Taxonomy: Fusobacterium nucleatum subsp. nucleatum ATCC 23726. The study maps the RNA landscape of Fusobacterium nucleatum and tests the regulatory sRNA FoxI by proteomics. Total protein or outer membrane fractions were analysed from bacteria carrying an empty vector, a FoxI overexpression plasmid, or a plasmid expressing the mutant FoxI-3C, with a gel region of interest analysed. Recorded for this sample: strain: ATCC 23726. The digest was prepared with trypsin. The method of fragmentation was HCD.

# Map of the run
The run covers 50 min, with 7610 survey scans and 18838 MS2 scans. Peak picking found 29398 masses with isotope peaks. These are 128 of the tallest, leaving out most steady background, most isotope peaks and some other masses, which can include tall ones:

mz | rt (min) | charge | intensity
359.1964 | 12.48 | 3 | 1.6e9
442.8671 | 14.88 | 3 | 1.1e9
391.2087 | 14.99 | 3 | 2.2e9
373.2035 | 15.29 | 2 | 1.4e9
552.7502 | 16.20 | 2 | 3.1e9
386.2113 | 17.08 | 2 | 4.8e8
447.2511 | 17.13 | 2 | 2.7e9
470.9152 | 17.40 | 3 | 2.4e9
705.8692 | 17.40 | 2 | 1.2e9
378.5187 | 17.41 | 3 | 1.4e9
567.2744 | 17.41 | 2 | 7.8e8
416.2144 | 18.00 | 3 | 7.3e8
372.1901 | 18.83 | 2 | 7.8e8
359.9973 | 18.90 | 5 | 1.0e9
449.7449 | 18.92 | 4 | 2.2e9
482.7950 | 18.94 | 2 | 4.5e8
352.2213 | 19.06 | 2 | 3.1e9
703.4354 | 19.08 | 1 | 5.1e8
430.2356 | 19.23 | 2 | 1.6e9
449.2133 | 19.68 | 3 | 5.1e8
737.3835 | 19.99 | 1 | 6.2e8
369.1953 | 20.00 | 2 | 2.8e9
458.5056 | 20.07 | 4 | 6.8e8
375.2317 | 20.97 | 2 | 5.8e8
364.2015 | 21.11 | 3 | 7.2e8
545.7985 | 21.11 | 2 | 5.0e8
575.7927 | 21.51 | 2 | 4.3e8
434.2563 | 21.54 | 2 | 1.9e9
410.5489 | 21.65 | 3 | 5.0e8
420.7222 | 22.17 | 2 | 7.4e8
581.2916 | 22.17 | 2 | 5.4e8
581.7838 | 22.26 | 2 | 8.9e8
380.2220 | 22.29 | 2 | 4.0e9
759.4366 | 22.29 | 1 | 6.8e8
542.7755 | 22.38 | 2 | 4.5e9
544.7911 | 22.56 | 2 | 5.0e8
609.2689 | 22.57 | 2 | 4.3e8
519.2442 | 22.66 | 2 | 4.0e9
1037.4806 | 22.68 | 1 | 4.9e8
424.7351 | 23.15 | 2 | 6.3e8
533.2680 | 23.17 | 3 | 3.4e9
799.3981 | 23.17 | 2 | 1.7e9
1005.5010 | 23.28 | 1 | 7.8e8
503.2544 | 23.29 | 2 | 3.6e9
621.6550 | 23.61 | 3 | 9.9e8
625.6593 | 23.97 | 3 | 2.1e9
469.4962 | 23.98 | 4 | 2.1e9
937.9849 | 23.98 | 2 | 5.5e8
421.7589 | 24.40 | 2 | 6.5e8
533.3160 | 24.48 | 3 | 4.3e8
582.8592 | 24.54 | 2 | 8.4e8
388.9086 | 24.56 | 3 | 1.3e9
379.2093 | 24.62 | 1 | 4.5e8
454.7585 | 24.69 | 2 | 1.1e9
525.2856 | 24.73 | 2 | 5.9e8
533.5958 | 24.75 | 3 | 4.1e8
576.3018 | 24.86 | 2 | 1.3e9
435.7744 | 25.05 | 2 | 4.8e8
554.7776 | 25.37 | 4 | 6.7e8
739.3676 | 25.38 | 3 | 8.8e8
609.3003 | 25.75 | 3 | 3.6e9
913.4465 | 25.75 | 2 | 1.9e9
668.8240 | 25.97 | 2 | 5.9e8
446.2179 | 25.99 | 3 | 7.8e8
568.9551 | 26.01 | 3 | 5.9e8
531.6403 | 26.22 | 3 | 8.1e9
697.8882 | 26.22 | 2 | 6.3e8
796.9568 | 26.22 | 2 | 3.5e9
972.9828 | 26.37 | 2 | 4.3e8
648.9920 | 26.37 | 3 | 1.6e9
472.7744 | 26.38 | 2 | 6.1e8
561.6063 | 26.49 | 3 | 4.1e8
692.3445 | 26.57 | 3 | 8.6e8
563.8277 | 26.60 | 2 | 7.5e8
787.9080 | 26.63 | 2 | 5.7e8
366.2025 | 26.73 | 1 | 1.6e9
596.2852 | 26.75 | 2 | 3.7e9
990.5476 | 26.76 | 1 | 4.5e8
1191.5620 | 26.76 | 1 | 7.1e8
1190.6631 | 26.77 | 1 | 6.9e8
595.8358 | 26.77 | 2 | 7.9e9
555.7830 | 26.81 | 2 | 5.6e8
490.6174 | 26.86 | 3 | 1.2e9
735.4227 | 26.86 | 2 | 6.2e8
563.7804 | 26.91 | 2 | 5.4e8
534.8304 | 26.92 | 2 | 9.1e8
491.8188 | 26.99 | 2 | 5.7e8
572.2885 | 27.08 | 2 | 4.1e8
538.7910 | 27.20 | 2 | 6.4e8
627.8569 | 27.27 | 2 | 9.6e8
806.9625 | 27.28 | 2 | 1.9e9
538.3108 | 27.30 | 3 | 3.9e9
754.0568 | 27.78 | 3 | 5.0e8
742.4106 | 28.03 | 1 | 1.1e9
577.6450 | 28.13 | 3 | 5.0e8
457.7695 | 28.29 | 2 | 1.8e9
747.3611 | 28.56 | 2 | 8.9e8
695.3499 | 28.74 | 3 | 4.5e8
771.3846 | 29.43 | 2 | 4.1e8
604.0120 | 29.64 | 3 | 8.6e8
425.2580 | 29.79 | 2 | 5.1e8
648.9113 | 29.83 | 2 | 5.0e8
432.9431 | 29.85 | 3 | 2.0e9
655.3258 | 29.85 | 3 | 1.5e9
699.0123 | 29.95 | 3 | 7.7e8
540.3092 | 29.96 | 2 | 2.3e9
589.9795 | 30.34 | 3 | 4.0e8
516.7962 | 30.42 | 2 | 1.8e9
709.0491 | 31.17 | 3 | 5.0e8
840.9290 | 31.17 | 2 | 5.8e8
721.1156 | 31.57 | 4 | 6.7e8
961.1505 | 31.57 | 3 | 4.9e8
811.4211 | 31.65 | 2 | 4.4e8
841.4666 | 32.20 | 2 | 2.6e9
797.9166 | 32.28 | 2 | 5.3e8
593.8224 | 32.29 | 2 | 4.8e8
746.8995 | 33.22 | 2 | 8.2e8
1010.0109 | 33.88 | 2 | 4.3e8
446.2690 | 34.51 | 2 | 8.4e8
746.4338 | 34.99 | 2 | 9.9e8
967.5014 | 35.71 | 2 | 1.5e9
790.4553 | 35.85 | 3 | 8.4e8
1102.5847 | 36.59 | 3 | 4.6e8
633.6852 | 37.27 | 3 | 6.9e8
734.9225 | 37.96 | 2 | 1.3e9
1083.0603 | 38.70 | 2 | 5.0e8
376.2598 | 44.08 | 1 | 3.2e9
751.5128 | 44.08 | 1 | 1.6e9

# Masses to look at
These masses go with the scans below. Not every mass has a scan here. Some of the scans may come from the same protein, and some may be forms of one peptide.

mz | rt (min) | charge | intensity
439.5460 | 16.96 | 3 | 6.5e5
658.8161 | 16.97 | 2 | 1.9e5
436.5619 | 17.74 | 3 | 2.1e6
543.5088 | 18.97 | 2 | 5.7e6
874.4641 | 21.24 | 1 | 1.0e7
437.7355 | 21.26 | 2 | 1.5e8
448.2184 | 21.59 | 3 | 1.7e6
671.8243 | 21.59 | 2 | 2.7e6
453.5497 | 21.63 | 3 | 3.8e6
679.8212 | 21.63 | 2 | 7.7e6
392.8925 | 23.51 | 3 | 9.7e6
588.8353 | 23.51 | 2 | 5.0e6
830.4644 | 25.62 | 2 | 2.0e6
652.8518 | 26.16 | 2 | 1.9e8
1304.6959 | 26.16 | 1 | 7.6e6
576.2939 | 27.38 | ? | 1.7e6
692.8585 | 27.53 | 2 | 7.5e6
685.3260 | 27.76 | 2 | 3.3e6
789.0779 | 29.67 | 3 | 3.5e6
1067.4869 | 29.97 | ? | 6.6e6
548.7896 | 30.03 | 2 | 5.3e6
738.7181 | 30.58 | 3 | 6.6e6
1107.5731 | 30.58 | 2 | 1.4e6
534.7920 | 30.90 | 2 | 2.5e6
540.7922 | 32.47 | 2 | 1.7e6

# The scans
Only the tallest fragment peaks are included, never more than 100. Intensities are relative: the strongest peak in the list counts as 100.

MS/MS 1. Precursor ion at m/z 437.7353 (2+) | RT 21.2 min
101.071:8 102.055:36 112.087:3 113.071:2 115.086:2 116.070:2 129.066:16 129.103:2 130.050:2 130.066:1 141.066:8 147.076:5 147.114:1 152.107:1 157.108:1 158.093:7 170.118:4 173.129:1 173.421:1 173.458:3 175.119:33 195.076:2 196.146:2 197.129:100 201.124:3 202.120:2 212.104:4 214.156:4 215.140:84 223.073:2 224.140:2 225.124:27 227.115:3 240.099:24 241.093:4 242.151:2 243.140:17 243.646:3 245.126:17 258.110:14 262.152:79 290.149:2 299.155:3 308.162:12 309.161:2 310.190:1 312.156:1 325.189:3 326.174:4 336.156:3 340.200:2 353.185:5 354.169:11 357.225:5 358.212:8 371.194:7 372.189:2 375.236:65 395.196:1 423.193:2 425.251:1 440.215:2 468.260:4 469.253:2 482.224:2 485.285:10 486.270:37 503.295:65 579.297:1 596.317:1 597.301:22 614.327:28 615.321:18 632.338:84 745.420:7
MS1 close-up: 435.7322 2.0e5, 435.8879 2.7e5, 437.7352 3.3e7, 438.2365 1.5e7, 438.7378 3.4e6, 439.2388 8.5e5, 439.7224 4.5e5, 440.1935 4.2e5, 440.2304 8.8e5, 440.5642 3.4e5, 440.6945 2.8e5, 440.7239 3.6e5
Fragment matches: y1 +R at 175.12 | y2 +S at 262.15 | y3 +L at 375.24 | y4 +Q at 503.30 | y5 +E at 632.34 | y6 +L at 745.42 | y1-H2O at 157.11 | y1-NH3 at 158.09 | y2-NH3 at 245.13 | y3-H2O at 357.23 | y3-NH3 at 358.21 | y4-H2O at 485.29 | y4-NH3 at 486.27 | y5-H2O at 614.33 | y5-NH3++ at 308.16 | b2-H2O at 225.12 | b3-H2O at 354.17 | b4-H2O at 482.22 | a1 at 102.06 | a2 at 215.14 | int. LS-CO at 173.13 | int. LS at 201.12 | int. QL-CO at 214.16 | int. EQ-H2O at 240.10 | int. QL at 242.15 | int. EQ at 258.11 | int. LEQ-H2O at 353.19 | int. LEQ at 371.19 | Q immonium at 101.07 | R-NH3 immonium at 112.09
Proposed peptides:
#1 ELEQLSR (0.99)

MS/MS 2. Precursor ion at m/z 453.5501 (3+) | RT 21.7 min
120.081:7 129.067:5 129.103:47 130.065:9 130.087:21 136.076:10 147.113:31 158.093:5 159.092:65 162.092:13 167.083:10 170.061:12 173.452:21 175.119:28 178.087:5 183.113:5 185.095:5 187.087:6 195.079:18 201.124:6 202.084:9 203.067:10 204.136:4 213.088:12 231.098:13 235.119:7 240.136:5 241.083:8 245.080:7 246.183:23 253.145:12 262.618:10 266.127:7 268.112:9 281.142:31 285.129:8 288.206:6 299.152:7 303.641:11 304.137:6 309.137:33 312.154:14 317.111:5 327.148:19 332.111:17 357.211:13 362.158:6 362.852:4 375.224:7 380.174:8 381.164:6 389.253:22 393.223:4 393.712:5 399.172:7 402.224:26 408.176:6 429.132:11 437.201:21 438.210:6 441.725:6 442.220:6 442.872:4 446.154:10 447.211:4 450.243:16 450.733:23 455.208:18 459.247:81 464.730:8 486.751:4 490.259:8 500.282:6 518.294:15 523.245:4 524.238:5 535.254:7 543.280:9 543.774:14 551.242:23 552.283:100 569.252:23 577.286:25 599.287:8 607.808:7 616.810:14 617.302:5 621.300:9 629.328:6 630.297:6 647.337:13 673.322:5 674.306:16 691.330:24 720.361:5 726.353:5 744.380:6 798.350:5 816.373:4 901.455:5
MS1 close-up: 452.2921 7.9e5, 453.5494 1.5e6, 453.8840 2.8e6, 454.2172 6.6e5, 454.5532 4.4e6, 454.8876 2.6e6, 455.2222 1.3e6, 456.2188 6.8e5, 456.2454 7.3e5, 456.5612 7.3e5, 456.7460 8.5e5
Fragment matches: y1 +K at 147.11 | y2 +V at 246.18 | y3 +E at 375.22 | y4 +D at 490.26 | y5 +S at 577.29 | y6 +N at 691.33 | b2 +(+42.01)-FH at 327.15 | b3 +Q at 455.21 | b4 +N at 569.25 | b4++ at 285.13 | y1-H2O at 129.10 | y1-NH3 at 130.09 | y3-H2O at 357.21 | y6-H2O at 673.32 | y6-NH3 at 674.31 | b2-H2O at 309.14 | b3-H2O at 437.20 | b4-H2O at 551.24 | a1 at 162.09 | a2 at 299.15 | int. NSD at 317.11 | int. SDE at 332.11 | int. NSDE at 446.15 | F immonium at 120.08
Proposed peptides:
#1 (+42.01)-FHQNVNSDEVK (0.90)

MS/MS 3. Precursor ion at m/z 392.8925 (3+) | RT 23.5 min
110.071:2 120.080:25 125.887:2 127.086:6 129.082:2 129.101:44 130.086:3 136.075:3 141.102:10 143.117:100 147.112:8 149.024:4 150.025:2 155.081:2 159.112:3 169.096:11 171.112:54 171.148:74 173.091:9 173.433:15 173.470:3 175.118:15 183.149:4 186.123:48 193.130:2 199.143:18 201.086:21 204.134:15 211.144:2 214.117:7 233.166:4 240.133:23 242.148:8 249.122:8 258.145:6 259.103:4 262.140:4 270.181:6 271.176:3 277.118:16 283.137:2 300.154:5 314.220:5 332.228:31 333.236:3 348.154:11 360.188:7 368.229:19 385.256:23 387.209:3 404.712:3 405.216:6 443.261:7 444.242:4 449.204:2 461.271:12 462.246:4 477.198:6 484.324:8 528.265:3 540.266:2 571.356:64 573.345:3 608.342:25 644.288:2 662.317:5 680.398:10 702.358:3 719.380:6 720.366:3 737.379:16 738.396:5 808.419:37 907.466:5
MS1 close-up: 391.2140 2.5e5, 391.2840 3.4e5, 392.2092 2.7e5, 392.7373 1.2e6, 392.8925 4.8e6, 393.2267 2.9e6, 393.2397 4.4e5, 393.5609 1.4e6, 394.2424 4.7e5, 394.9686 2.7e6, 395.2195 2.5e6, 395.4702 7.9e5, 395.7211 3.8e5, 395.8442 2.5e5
Fragment matches: y1 +K at 147.11 | y2 +G at 204.13 | y3 +K at 332.23 | y4 +E at 461.27 | y5 +F at 608.34 | y6 +E at 737.38 | y7 +A at 808.42 | y7++ at 404.71 | b2 +VV at 199.14 | b3 +A at 270.18 | y1-H2O at 129.10 | y1-NH3 at 130.09 | y2-H2O at 186.12 | y3-H2O at 314.22 | y4-H2O at 443.26 | y4-NH3 at 444.24 | y6-H2O++ at 360.19 | a2 at 171.15 | int. AVA at 242.15 | int. VAE at 300.15 | int. AEF at 348.15 | int. AEFE at 477.20 | F immonium at 120.08
Proposed peptides:
#1 VVAVAEFEKGK (0.99)

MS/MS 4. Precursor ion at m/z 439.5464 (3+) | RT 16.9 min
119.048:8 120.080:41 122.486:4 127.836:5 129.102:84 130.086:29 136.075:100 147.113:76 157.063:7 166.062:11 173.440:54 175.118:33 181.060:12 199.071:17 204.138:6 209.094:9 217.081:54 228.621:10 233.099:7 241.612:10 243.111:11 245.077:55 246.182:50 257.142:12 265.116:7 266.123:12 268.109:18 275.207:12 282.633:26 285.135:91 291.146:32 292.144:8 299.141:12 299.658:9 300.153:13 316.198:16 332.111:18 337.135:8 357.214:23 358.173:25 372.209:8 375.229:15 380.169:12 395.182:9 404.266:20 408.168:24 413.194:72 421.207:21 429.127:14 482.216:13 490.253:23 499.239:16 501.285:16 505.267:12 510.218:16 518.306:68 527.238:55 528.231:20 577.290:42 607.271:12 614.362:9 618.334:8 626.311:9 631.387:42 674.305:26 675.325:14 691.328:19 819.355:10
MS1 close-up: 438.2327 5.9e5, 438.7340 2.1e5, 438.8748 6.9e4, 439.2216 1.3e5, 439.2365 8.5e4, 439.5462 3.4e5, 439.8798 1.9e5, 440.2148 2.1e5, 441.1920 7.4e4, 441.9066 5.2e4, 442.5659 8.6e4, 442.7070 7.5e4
Against scan 2, this peptide measures about 42.01 Da lighter. Recurring here: that scan's y1, y2, y3, y4, y5 and y6. Shifted by that mass: scan 2's b2 to 285.14, b3 to 413.19, b4 to 527.24.
Fragment matches: y1 +K at 147.11 | y2 +V at 246.18 | y3 +E at 375.23 | y4 +D at 490.25 | y5 +S at 577.29 | y6 +N at 691.33 | b2 +FH at 285.14 | b3 +Q at 413.19 | b4 +N at 527.24 | b5 +V at 626.31 | y1-H2O at 129.10 | y1-NH3 at 130.09 | y3-H2O at 357.21 | y6-NH3 at 674.31 | b3-H2O at 395.18 | b4-NH3 at 510.22 | a2 at 257.14 | int. SDE at 332.11 | int. HQN at 380.17 | F immonium at 120.08
Proposed peptides:
#1 FHQNVNSDEVK (0.99)

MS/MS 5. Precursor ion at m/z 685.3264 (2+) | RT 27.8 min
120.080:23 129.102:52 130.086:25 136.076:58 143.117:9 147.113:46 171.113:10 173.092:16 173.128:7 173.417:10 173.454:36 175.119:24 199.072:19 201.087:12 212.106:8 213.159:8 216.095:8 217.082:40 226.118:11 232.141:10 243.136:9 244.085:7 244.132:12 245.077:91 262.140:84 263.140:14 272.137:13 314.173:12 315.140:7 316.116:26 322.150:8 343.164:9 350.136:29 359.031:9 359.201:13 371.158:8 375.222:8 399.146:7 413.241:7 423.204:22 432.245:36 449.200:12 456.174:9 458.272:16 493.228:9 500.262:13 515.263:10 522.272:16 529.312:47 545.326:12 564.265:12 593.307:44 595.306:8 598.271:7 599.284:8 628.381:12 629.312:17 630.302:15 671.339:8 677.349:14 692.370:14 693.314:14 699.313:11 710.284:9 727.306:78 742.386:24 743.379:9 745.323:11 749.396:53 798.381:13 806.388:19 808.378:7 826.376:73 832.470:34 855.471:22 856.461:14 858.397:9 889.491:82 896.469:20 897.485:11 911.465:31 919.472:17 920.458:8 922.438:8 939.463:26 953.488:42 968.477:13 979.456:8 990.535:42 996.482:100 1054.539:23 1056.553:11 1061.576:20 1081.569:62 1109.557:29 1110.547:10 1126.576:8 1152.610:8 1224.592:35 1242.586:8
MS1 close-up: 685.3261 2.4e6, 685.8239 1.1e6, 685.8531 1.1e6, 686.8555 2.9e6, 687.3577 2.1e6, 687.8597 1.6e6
Fragment matches: y1 +R at 175.12 | y2 +M(+15.99) at 322.15 | y3 +T at 423.20 | y4 +V at 522.27 | y5 +A at 593.31 | y6 +V at 692.37 | y7 +G at 749.40 | y8 +F at 896.47 | y9 +G at 953.49 | y10 +T at 1054.54 | b2 +N(+0.98)E at 245.08 | b3 +A at 316.12 | y4-CH4SO at 458.27 | y5-CH4SO at 529.31 | y6-CH4SO at 628.38 | y8-CH4SO at 832.47 | y9-CH4SO at 889.49 | y10-CH4SO at 990.54 | y11-CH4SO at 1061.58 | b4-H2O at 399.15 | b5-H2O at 456.17 | a2 at 217.08 | F immonium at 120.08
Proposed peptides:
#1 N(+0.98)EATGFGVAVTM(+15.99)R (0.98)

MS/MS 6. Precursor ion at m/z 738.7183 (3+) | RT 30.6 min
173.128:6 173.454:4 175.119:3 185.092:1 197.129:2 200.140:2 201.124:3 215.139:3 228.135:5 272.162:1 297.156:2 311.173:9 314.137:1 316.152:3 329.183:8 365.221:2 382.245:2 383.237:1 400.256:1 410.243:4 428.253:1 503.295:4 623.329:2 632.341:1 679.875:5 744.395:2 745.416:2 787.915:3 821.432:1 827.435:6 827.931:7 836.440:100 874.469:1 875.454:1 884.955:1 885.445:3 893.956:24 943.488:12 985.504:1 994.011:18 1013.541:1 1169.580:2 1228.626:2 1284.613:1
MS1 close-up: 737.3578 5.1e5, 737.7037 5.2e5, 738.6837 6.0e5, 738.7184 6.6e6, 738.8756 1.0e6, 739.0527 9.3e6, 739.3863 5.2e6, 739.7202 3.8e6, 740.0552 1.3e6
Against scan 1, the neutral mass is about 1339.68 Da heavier. Shared peaks include scan 1's y1, y4, y5 and y6.
Fragment matches: y1 +R at 175.12 | y4 +QLS at 503.30 | y5 +E at 632.34 | y6 +L at 745.42 | y7 +E at 874.47 | y10++ +SQR at 623.33 | y11++ +L at 679.88 | y12++ +E at 744.40 | y13++ +S at 787.92 | y14++ +P at 836.44 | y15++ +D at 893.96 | y16++ +V at 943.49 | y17++ +T at 994.01 | b3 +GGI at 228.14 | b4 +T at 329.18 | b5 +V at 428.25 | y8-NH3 at 1013.54 | y10-NH3 at 1228.63 | y14-H2O++ at 827.44 | y14-NH3++ at 827.93 | y15-H2O++ at 884.96 | y15-NH3++ at 885.45 | y17-NH3++ at 985.50 | b4-H2O at 311.17 | b5-H2O at 410.24 | a3 at 200.14 | a5 at 400.26 | int. TV-CO at 173.13 | int. PS at 185.09 | int. IT-H2O at 197.13 | int. TV at 201.12 | int. IT at 215.14 | int. GIT at 272.16 | int. PSE at 314.14 | int. TVD at 316.15
Proposed peptides:
#1 GGITVDPSELSQRELEQLSR (0.99)

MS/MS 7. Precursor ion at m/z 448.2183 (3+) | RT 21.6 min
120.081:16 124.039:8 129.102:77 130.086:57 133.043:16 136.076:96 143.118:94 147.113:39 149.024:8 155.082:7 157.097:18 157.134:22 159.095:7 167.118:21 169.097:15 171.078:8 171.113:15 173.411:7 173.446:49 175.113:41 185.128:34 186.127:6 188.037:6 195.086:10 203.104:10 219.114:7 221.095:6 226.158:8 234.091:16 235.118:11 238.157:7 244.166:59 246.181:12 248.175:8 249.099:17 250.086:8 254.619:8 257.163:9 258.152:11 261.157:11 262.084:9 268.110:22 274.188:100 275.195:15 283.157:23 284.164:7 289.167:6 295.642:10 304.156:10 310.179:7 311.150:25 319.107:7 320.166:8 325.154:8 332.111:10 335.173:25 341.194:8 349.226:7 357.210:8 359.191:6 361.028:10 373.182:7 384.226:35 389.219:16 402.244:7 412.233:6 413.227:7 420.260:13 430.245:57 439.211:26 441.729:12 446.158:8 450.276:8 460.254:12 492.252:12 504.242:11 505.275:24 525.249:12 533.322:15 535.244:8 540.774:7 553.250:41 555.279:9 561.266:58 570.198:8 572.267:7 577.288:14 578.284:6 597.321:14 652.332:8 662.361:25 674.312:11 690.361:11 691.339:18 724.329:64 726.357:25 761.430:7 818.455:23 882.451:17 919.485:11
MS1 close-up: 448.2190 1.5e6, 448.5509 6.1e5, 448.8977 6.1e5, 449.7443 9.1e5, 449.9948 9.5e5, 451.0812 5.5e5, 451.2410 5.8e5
Against scan 4, this peptide measures about 26.02 Da heavier. Recurring here: that scan's y1, y2, y5 and y6. Moved by the same mass: that scan's b2 to 311.15, b3 to 439.21, b4 to 553.25, b5 to 652.33.
Fragment matches: y1 +K at 147.11 | y2 +V at 246.18 | y5 +SDE at 577.29 | y6 +N at 691.34 | b2 +(+26.02)-FH at 311.15 | b3 +Q at 439.21 | b4 +N at 553.25 | b5 +V at 652.33 | y1-H2O at 129.10 | y1-NH3 at 130.09 | y3-H2O at 357.21 | y6-NH3 at 674.31 | b4-H2O at 535.24 | a2 at 283.16 | F immonium at 120.08
Proposed peptides:
#1 (+26.02)-FHQNVNSDEVK (0.85)

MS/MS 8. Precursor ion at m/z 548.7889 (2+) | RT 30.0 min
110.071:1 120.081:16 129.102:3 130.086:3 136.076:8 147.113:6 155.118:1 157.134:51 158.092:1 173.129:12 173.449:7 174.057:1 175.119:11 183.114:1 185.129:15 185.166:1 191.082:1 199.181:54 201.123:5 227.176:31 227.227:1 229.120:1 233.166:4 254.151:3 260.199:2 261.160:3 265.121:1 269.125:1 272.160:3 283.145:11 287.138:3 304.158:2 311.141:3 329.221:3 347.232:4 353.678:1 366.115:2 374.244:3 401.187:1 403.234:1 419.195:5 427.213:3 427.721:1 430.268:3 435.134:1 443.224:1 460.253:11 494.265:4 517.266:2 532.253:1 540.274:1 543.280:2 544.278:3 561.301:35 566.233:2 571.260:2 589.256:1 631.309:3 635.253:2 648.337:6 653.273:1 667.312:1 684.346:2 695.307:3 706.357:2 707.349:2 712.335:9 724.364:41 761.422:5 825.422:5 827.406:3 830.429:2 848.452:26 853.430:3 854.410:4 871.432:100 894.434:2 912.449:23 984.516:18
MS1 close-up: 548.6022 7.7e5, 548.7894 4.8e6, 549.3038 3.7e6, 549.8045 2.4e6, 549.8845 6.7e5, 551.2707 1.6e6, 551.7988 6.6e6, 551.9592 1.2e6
Fragment matches: y1 +K at 147.11 | y2 +I at 260.20 | y3 +S at 347.23 | y4 +M(+15.99) at 494.27 | y5 +W(+31.99) at 712.34 | y6 +L at 825.42 | y7 +S at 912.45 | b2 +AL at 185.13 | b3 +S at 272.16 | y1-H2O at 129.10 | y1-NH3 at 130.09 | y3-H2O at 329.22 | y4-CH4SO at 430.27 | y5-CH4SO at 648.34 | y5-NH3 at 695.31 | y6-CH4SO at 761.42 | y7-CH4SO at 848.45 | y7-H2O at 894.43 | b3-H2O at 254.15 | a2 at 157.13 | precursor-NH3++ at 540.27 | int. SLW(+31.99) at 419.20 | int. SLW(+31.99)M(+15.99) at 566.23
Proposed peptides:
#1 ALSLW(+31.99)M(+15.99)SIK (0.75)
#2 ALSIW(+31.99)M(+15.99)SIK (0.10)

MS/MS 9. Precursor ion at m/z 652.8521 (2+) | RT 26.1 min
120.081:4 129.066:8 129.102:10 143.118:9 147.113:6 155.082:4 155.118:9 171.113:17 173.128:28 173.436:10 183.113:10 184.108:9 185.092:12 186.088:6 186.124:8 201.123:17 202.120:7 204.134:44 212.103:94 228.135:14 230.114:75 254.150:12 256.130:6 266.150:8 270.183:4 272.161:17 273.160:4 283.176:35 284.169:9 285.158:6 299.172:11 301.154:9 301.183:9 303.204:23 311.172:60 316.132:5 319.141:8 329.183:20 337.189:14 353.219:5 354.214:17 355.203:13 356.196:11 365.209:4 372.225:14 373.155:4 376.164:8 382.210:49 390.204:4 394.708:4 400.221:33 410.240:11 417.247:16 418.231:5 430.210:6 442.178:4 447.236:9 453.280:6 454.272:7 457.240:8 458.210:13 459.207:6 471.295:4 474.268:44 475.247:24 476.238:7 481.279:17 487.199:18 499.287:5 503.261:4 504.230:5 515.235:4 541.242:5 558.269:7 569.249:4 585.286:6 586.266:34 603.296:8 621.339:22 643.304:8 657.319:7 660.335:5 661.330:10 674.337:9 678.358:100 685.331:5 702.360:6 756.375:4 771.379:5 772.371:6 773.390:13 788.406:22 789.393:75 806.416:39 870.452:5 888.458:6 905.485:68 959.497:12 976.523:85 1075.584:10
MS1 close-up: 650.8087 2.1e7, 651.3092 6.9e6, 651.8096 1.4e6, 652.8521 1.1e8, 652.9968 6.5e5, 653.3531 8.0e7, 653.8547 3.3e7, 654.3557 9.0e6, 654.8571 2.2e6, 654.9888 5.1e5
Fragment matches: y1 +K at 147.11 | y2 +G at 204.13 | y3 +V at 303.20 | y4 +N at 417.25 | y5 +G at 474.27 | y6 +F at 621.34 | y7 +G at 678.36 | y8 +Q at 806.42 | y9 +V at 905.49 | y10 +A at 976.52 | y11 +V at 1075.58 | b2 +GA at 129.07 | b3 +T at 230.11 | b4 +V at 329.18 | b5 +A at 400.22 | b6 +V at 499.29 | b10 at 888.46 | y1-H2O at 129.10 | y2-H2O at 186.12 | y5-NH3 at 457.24 | y7-NH3 at 661.33 | y8-NH3 at 789.39 | y10-NH3 at 959.50 | b3-H2O at 212.10 | b4-H2O at 311.17 | b5-H2O at 382.21 | b6-H2O at 481.28 | b10-H2O at 870.45 | a3 at 202.12 | a5 at 372.23 | a6 at 471.30 | int. VA-CO at 143.12 | int. VA at 171.11 | int. TV-CO at 173.13 | int. TV-H2O at 183.11 | int. QG at 186.09 | int. TV at 201.12 | int. VQ at 228.14 | int. ATV-H2O at 254.15 | int. VAV at 270.18 | int. ATV at 272.16 | int. VQG at 285.16 | int. AVQ at 299.17 | int. FGN at 319.14 | int. AVQG at 356.20 | int. GFGN at 376.16 | F immonium at 120.08
Proposed peptides:
#1 GATVAVQGFGNVGK (0.99)

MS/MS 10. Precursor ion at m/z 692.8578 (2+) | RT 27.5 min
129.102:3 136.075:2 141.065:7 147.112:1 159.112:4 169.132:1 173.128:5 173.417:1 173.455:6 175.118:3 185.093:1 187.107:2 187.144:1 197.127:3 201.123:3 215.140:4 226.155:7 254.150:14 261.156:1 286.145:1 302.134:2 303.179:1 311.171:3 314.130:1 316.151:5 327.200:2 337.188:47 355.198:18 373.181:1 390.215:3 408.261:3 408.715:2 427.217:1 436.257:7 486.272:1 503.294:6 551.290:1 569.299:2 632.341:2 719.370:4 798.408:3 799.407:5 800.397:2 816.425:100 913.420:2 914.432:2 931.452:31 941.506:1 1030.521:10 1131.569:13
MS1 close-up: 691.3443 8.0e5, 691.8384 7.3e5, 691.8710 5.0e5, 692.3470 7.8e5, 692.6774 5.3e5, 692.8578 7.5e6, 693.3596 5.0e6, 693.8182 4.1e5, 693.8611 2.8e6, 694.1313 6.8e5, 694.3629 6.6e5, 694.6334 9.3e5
Fragment matches: y1 +R at 175.12 | y2 +Q at 303.18 | y3 +S at 390.22 | y4 +L at 503.29 | y5 +E at 632.34 | y6 +S at 719.37 | y7 +P at 816.43 | y7++ at 408.72 | y8 +D at 931.45 | y9 +V at 1030.52 | y10 +T at 1131.57 | b2 +(+26.02)-GG at 141.07 | b3 +I at 254.15 | b4 +T at 355.20 | b6 +VD at 569.30 | y2-NH3 at 286.15 | y3-NH3 at 373.18 | y4-NH3 at 486.27 | y7-H2O at 798.41 | y7-NH3 at 799.41 | y8-NH3 at 914.43 | b4-H2O at 337.19 | b5-H2O at 436.26 | b6-H2O at 551.29 | a3 at 226.16 | int. TV-CO at 173.13 | int. PS at 185.09 | int. IT-CO at 187.14 | int. IT-H2O at 197.13 | int. TV at 201.12 | int. IT at 215.14 | int. TVD at 316.15
Proposed peptides:
#1 (+26.02)-GGITVDPSELSQR (0.90)

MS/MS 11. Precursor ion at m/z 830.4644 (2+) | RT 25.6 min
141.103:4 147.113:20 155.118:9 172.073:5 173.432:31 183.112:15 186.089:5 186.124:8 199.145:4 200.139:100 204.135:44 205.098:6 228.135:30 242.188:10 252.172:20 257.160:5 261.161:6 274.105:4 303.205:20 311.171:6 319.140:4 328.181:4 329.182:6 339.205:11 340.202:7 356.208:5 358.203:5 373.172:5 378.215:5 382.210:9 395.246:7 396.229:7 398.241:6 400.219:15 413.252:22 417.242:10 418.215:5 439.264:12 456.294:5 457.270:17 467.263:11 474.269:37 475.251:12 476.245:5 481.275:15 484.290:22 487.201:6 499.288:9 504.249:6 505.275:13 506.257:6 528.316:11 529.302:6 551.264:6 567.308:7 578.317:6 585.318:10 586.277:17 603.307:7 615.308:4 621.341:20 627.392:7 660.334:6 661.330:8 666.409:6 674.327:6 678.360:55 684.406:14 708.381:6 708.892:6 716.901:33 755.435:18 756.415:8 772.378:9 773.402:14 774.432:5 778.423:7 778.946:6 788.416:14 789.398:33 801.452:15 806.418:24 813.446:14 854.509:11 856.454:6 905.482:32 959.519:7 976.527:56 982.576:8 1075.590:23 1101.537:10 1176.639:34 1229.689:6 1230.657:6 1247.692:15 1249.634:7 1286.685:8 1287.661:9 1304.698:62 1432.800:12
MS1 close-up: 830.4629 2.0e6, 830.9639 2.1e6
Compared with scan 9, this peptide measures about 355.22 Da heavier. Recurring here: that scan's y4, y5, y6, y7, y8, y9, y10 and y11. Shifted by that mass: that scan's b2 to 484.29 (b5 here), b4 to 684.41 (b7 here), b5 to 755.44 (b8 here), b6 to 854.51 (b9 here).
Fragment matches: y1 +K at 147.11 | y2 +G at 204.14 | y3 +V at 303.21 | y4 +N at 417.24 | y5 +G at 474.27 | y6 +F at 621.34 | y7 +G at 678.36 | y8 +Q at 806.42 | y9 +V at 905.48 | y10 +A at 976.53 | y11 +V at 1075.59 | y12 +T at 1176.64 | y13 +A at 1247.69 | y14 +G at 1304.70 | y15 +K at 1432.80 | y15++ at 716.90 | b2 +NL at 228.14 | b4 +KG at 413.25 | b5 +A at 484.29 | b7 +TV at 684.41 | b8 +A at 755.44 | b9 +V at 854.51 | b10 +Q at 982.58 | y2-H2O at 186.12 | y4-NH3 at 400.22 | y7-NH3 at 661.33 | y8-NH3 at 789.40 | y13-NH3 at 1230.66 | y14-H2O at 1286.69 | y14-NH3 at 1287.66 | y15-NH3++ at 708.38 | b3-NH3 at 339.21 | b4-H2O at 395.25 | b4-NH3 at 396.23 | b5-NH3 at 467.26 | b12-NH3++ at 585.32 | a2 at 200.14 | a5 at 456.29 | int. GN at 172.07 | int. QG at 186.09 | int. GF at 205.10 | int. LK at 242.19 | int. KGA at 257.16 | int. FGN at 319.14 | int. GATV at 329.18 | int. VAVQ at 398.24
Proposed peptides:
#1 NLKGATVAVQGFGNVGK (0.99)

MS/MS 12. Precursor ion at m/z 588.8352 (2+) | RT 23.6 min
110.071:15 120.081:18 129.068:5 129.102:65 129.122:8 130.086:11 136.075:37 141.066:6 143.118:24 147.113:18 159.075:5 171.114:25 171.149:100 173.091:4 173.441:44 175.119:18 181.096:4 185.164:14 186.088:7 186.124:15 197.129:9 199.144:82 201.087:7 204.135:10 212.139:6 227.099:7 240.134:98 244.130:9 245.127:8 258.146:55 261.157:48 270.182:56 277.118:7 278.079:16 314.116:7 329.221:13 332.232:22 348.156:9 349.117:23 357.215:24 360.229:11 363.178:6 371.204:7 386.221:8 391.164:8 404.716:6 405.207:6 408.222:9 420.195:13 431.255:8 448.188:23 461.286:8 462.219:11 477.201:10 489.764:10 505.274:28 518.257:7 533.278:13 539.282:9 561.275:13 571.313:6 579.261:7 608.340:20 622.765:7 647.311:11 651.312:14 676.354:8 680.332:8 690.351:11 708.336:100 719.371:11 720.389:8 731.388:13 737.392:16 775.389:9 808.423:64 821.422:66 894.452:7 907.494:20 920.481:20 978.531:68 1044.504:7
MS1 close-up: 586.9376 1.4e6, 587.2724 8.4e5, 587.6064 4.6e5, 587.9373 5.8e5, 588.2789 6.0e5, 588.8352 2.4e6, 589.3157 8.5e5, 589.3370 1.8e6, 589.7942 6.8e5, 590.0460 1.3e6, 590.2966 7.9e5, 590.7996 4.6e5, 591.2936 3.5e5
The same neutral mass as scan 3, at another charge and at about the same time. The peaks in common include scan 3's b3, y1, y2, y3, y5, y6, y7 and y7++.
Fragment matches: y1 +K at 147.11 | y2 +G at 204.14 | y3 +K at 332.23 | y5 +FE at 608.34 | y6 +E at 737.39 | y7 +A at 808.42 | y7++ at 404.72 | y8 +V at 907.49 | y9 +A at 978.53 | y9++ at 489.76 | b2 +VV at 199.14 | b3 +A at 270.18 | y1-H2O at 129.10 | y1-NH3 at 130.09 | y2-H2O at 186.12 | y6-H2O at 719.37 | a2 at 171.15 | int. AEF at 348.16 | int. AEFE at 477.20 | F immonium at 120.08
Proposed peptides:
#1 VVAVAEFEKGK (0.99)

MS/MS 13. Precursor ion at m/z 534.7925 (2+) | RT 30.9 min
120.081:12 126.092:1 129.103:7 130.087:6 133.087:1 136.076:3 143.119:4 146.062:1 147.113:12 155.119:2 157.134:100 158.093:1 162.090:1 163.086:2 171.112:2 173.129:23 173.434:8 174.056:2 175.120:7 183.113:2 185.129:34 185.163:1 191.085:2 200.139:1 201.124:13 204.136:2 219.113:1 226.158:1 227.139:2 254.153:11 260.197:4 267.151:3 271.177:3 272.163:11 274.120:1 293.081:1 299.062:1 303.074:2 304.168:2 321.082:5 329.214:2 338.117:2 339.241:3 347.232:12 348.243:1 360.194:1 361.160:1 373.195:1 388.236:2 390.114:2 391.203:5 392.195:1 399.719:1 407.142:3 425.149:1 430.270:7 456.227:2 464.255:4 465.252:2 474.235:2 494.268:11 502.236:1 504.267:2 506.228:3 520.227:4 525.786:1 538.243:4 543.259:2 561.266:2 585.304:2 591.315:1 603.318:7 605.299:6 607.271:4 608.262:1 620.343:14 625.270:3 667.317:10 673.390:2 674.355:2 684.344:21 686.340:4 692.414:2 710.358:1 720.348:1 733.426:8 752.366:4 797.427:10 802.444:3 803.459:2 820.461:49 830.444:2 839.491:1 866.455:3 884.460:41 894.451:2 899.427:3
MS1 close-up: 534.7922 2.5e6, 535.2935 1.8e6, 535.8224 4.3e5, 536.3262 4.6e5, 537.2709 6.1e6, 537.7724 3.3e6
Fragment matches: y1 +K at 147.11 | y2 +I at 260.20 | y3 +S at 347.23 | y4 +M(+15.99) at 494.27 | y5 +W(+3.99) at 684.34 | y6 +L at 797.43 | y7 +S at 884.46 | b2 +AL at 185.13 | b3 +S at 272.16 | y1-H2O at 129.10 | y1-NH3 at 130.09 | y4-CH4SO at 430.27 | y5-CH4SO at 620.34 | y5-NH3 at 667.32 | y6-CH4SO at 733.43 | y7-CH4SO at 820.46 | y7-H2O at 866.46 | b3-H2O at 254.15 | a2 at 157.13 | precursor-H2O++ at 525.79 | int. LS-CO at 173.13 | int. LS-H2O at 183.11 | int. LS at 201.12 | int. LW(+3.99) at 304.17 | int. W(+3.99)M(+15.99) at 338.12 | int. SLW(+3.99) at 391.20 | int. W(+3.99)M(+15.99)S-H2O at 407.14 | int. W(+3.99)M(+15.99)S at 425.15
Proposed peptides:
#1 ALSLW(+3.99)M(+15.99)SIK (0.75)
#2 ALSIW(+3.99)M(+15.99)SIK (0.10)

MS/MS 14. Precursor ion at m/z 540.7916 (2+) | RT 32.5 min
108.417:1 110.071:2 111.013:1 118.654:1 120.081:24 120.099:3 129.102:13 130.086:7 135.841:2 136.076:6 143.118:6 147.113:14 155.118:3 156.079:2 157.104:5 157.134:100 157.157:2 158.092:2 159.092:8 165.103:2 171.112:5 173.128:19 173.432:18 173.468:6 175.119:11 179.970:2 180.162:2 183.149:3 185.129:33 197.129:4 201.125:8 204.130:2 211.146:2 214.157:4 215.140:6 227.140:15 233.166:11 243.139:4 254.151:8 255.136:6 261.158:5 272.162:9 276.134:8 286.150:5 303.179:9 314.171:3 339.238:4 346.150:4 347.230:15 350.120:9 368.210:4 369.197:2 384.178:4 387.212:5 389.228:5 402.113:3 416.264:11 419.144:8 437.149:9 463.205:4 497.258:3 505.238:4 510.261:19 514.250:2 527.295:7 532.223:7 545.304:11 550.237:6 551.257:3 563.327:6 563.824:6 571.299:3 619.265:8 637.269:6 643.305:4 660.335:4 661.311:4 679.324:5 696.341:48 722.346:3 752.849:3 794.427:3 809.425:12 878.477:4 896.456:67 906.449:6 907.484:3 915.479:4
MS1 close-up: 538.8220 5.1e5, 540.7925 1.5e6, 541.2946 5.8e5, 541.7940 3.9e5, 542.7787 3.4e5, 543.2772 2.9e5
Fragment matches: y1 +K at 147.11 | y3 +SI at 347.23 | y4 +M(+31.99) at 510.26 | y5 +W at 696.34 | y6 +L at 809.43 | y7 +S at 896.46 | b2 +AL at 185.13 | b3 +S at 272.16 | y1-H2O at 129.10 | y1-NH3 at 130.09 | b3-H2O at 254.15 | a2 at 157.13 | int. LS-CO at 173.13 | int. LS at 201.13 | int. WM(+31.99) at 350.12 | int. WM(+31.99)S at 437.15 | int. LWM(+31.99) at 463.21 | int. SLWM(+31.99) at 550.24 | W immonium at 159.09
Proposed peptides:
#1 ALSLWM(+31.99)SIK (0.75)
#2 ALSIWM(+31.99)SIK (0.10)

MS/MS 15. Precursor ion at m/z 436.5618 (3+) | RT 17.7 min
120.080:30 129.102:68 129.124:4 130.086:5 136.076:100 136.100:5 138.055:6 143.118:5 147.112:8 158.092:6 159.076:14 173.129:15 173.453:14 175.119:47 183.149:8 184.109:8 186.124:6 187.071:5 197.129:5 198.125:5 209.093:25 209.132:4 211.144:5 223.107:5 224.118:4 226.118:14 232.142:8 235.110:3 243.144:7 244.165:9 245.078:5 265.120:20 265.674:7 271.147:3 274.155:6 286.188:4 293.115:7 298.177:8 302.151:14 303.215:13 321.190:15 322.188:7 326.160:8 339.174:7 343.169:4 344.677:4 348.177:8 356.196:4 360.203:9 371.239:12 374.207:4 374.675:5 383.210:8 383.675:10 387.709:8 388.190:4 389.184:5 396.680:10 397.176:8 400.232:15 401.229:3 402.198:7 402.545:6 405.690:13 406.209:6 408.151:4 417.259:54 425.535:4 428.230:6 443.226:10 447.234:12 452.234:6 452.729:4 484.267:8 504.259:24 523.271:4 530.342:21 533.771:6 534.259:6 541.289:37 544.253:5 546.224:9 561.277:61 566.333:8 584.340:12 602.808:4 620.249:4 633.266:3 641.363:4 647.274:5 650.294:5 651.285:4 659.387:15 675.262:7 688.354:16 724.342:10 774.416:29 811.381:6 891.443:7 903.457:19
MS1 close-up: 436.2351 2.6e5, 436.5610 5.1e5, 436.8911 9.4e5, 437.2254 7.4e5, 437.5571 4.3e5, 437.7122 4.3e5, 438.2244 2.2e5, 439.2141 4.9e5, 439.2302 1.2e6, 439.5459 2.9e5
Fragment matches: y1 +R at 175.12 | y2 +G at 232.14 | y3 +Q at 360.20 | y4 +S at 447.23 | y4++ at 224.12 | y5 +G at 504.26 | y6 +G at 561.28 | y7 +Y at 724.34 | y8 +S at 811.38 | b2 +TG at 159.08 | b6 at 584.34 | b7++ +Y at 374.21 | y1-NH3 at 158.09 | y3-NH3 at 343.17 | y6-NH3 at 544.25 | y8-H2O++ at 397.18 | b6-H2O at 566.33 | int. PLS at 298.18 | Y immonium at 136.08
Proposed peptides:
#1 TGKPLSYGGSQGR (0.99)

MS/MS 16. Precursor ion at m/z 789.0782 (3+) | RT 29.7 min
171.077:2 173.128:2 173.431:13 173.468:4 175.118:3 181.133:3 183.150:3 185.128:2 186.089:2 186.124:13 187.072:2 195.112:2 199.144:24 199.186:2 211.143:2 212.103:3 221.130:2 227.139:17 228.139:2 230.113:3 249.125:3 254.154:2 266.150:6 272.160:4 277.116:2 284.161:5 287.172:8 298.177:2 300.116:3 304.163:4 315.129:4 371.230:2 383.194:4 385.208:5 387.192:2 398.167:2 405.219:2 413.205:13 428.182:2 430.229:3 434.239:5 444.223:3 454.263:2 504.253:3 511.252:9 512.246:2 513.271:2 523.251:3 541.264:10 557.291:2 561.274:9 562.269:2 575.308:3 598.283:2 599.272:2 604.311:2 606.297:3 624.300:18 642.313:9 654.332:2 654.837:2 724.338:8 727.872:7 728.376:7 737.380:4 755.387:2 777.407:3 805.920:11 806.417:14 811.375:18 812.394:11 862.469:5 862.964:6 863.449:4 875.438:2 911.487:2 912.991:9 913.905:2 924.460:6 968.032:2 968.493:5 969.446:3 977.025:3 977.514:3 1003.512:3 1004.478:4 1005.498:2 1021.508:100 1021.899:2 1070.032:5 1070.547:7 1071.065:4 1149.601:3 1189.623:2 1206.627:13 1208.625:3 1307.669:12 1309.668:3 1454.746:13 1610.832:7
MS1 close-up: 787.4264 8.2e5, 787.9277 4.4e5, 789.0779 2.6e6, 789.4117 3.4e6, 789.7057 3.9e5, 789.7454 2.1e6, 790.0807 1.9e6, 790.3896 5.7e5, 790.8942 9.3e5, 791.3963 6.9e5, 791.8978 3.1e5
Relative to scan 15, the neutral mass is about 1057.55 Da heavier. The peaks in common include that scan's y1, y5, y6, y7 and y8.
Fragment matches: y1 +R at 175.12 | y5 at 504.25 | y6 +G at 561.27 | y7 +Y at 724.34 | y8 +S at 811.38 | y9 +L at 924.46 | y10 +P at 1021.51 | y10++ at 511.25 | y11 +K at 1149.60 | y11++ at 575.31 | y12 +G at 1206.63 | y13 +T at 1307.67 | y13++ at 654.33 | y14 +F at 1454.75 | y14++ at 727.87 | y15++ +V at 777.41 | y16 +G at 1610.83 | y16++ at 805.92 | y17++ +I at 862.47 | y18++ +T at 912.99 | y19++ +Q at 977.03 | y21++ +GE at 1070.03 | b2 +(+26.02)-LS at 227.14 | b3 +G at 284.16 | b4 +E at 413.21 | b5 +Q at 541.26 | b6 +T at 642.31 | b7 +I at 755.39 | b9 +GV at 911.49 | b20++ at 1003.51 | y10-NH3 at 1004.48 | y19-NH3++ at 968.49 | b3-H2O at 266.15 | b5-H2O at 523.25 | b6-H2O at 624.30 | b7-H2O at 737.38 | a2 at 199.14 | a4 at 385.21 | a5 at 513.27 | int. PL-CO at 183.15 | int. QG at 186.09 | int. GK at 186.12 | int. GE at 187.07 | int. PL at 211.14 | int. QT-H2O at 212.10 | int. FT-CO at 221.13 | int. QT at 230.11 | int. FT at 249.13 | int. TIG at 272.16 | int. TGK at 287.17 | int. PLS at 298.18 | int. GEQ at 315.13 | int. TIGV at 371.23 | int. FTGK at 434.24 | b2 M+1 at 228.14 | y13++ M+1 at 654.84 | y14++ M+1 at 728.38 | y16++ M+1 at 806.42 | y17++ M+1 at 862.96
Proposed peptides:
#1 (+26.02)-LSGEQTIGVFTGKPLSYGGSQGR (0.85)

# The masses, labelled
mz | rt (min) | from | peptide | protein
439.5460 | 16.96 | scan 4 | FHQNVNSDEVK | gluD
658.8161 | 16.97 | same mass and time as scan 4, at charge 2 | FHQNVNSDEVK | gluD
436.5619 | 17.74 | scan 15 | TGKPLSYGGSQGR | gluD
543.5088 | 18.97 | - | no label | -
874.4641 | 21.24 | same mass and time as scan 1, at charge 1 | ELEQLSR | gluD
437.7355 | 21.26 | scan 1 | ELEQLSR | gluD
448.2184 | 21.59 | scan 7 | (+26.02)-FHQNVNSDEVK | gluD
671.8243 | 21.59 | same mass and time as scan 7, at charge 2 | (+26.02)-FHQNVNSDEVK | gluD
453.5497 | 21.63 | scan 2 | (+42.01)-FHQNVNSDEVK | gluD
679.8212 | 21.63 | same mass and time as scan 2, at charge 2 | (+42.01)-FHQNVNSDEVK | gluD
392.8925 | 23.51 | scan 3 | VVAVAEFEKGK | gluD
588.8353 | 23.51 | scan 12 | VVAVAEFEKGK | gluD
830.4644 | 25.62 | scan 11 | NLKGATVAVQGFGNVGK | gluD
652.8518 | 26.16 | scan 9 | GATVAVQGFGNVGK | gluD
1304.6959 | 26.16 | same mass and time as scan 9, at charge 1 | GATVAVQGFGNVGK | gluD
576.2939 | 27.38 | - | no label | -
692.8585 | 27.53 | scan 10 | (+26.02)-GGITVDPSELSQR | gluD
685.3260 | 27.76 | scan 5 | N(+0.98)EATGFGVAVTM(+15.99)R | gluD
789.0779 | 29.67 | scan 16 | (+26.02)-LSGEQTIGVFTGKPLSYGGSQGR | gluD
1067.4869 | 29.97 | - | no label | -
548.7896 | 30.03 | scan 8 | ALSLW(+31.99)M(+15.99)SIK (I or L uncertain) | gluD
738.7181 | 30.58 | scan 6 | GGITVDPSELSQRELEQLSR | gluD
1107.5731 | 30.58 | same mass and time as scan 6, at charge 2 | GGITVDPSELSQRELEQLSR | gluD
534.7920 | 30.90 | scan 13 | ALSLW(+3.99)M(+15.99)SIK (I or L uncertain) | gluD
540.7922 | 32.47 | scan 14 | ALSLWM(+31.99)SIK (I or L uncertain) | gluD

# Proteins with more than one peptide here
- Scans 1, 2, 3, 4, 5, 6, 7, 8, 9, 10, 11, 12, 13, 14, 15 and 16: 11 peptides of Glutamate dehydrogenase (gluD, D5RE87). These scans cover residues 76-95, 108-127, 165-200, 209-225 and 238-248 of its 425 residues.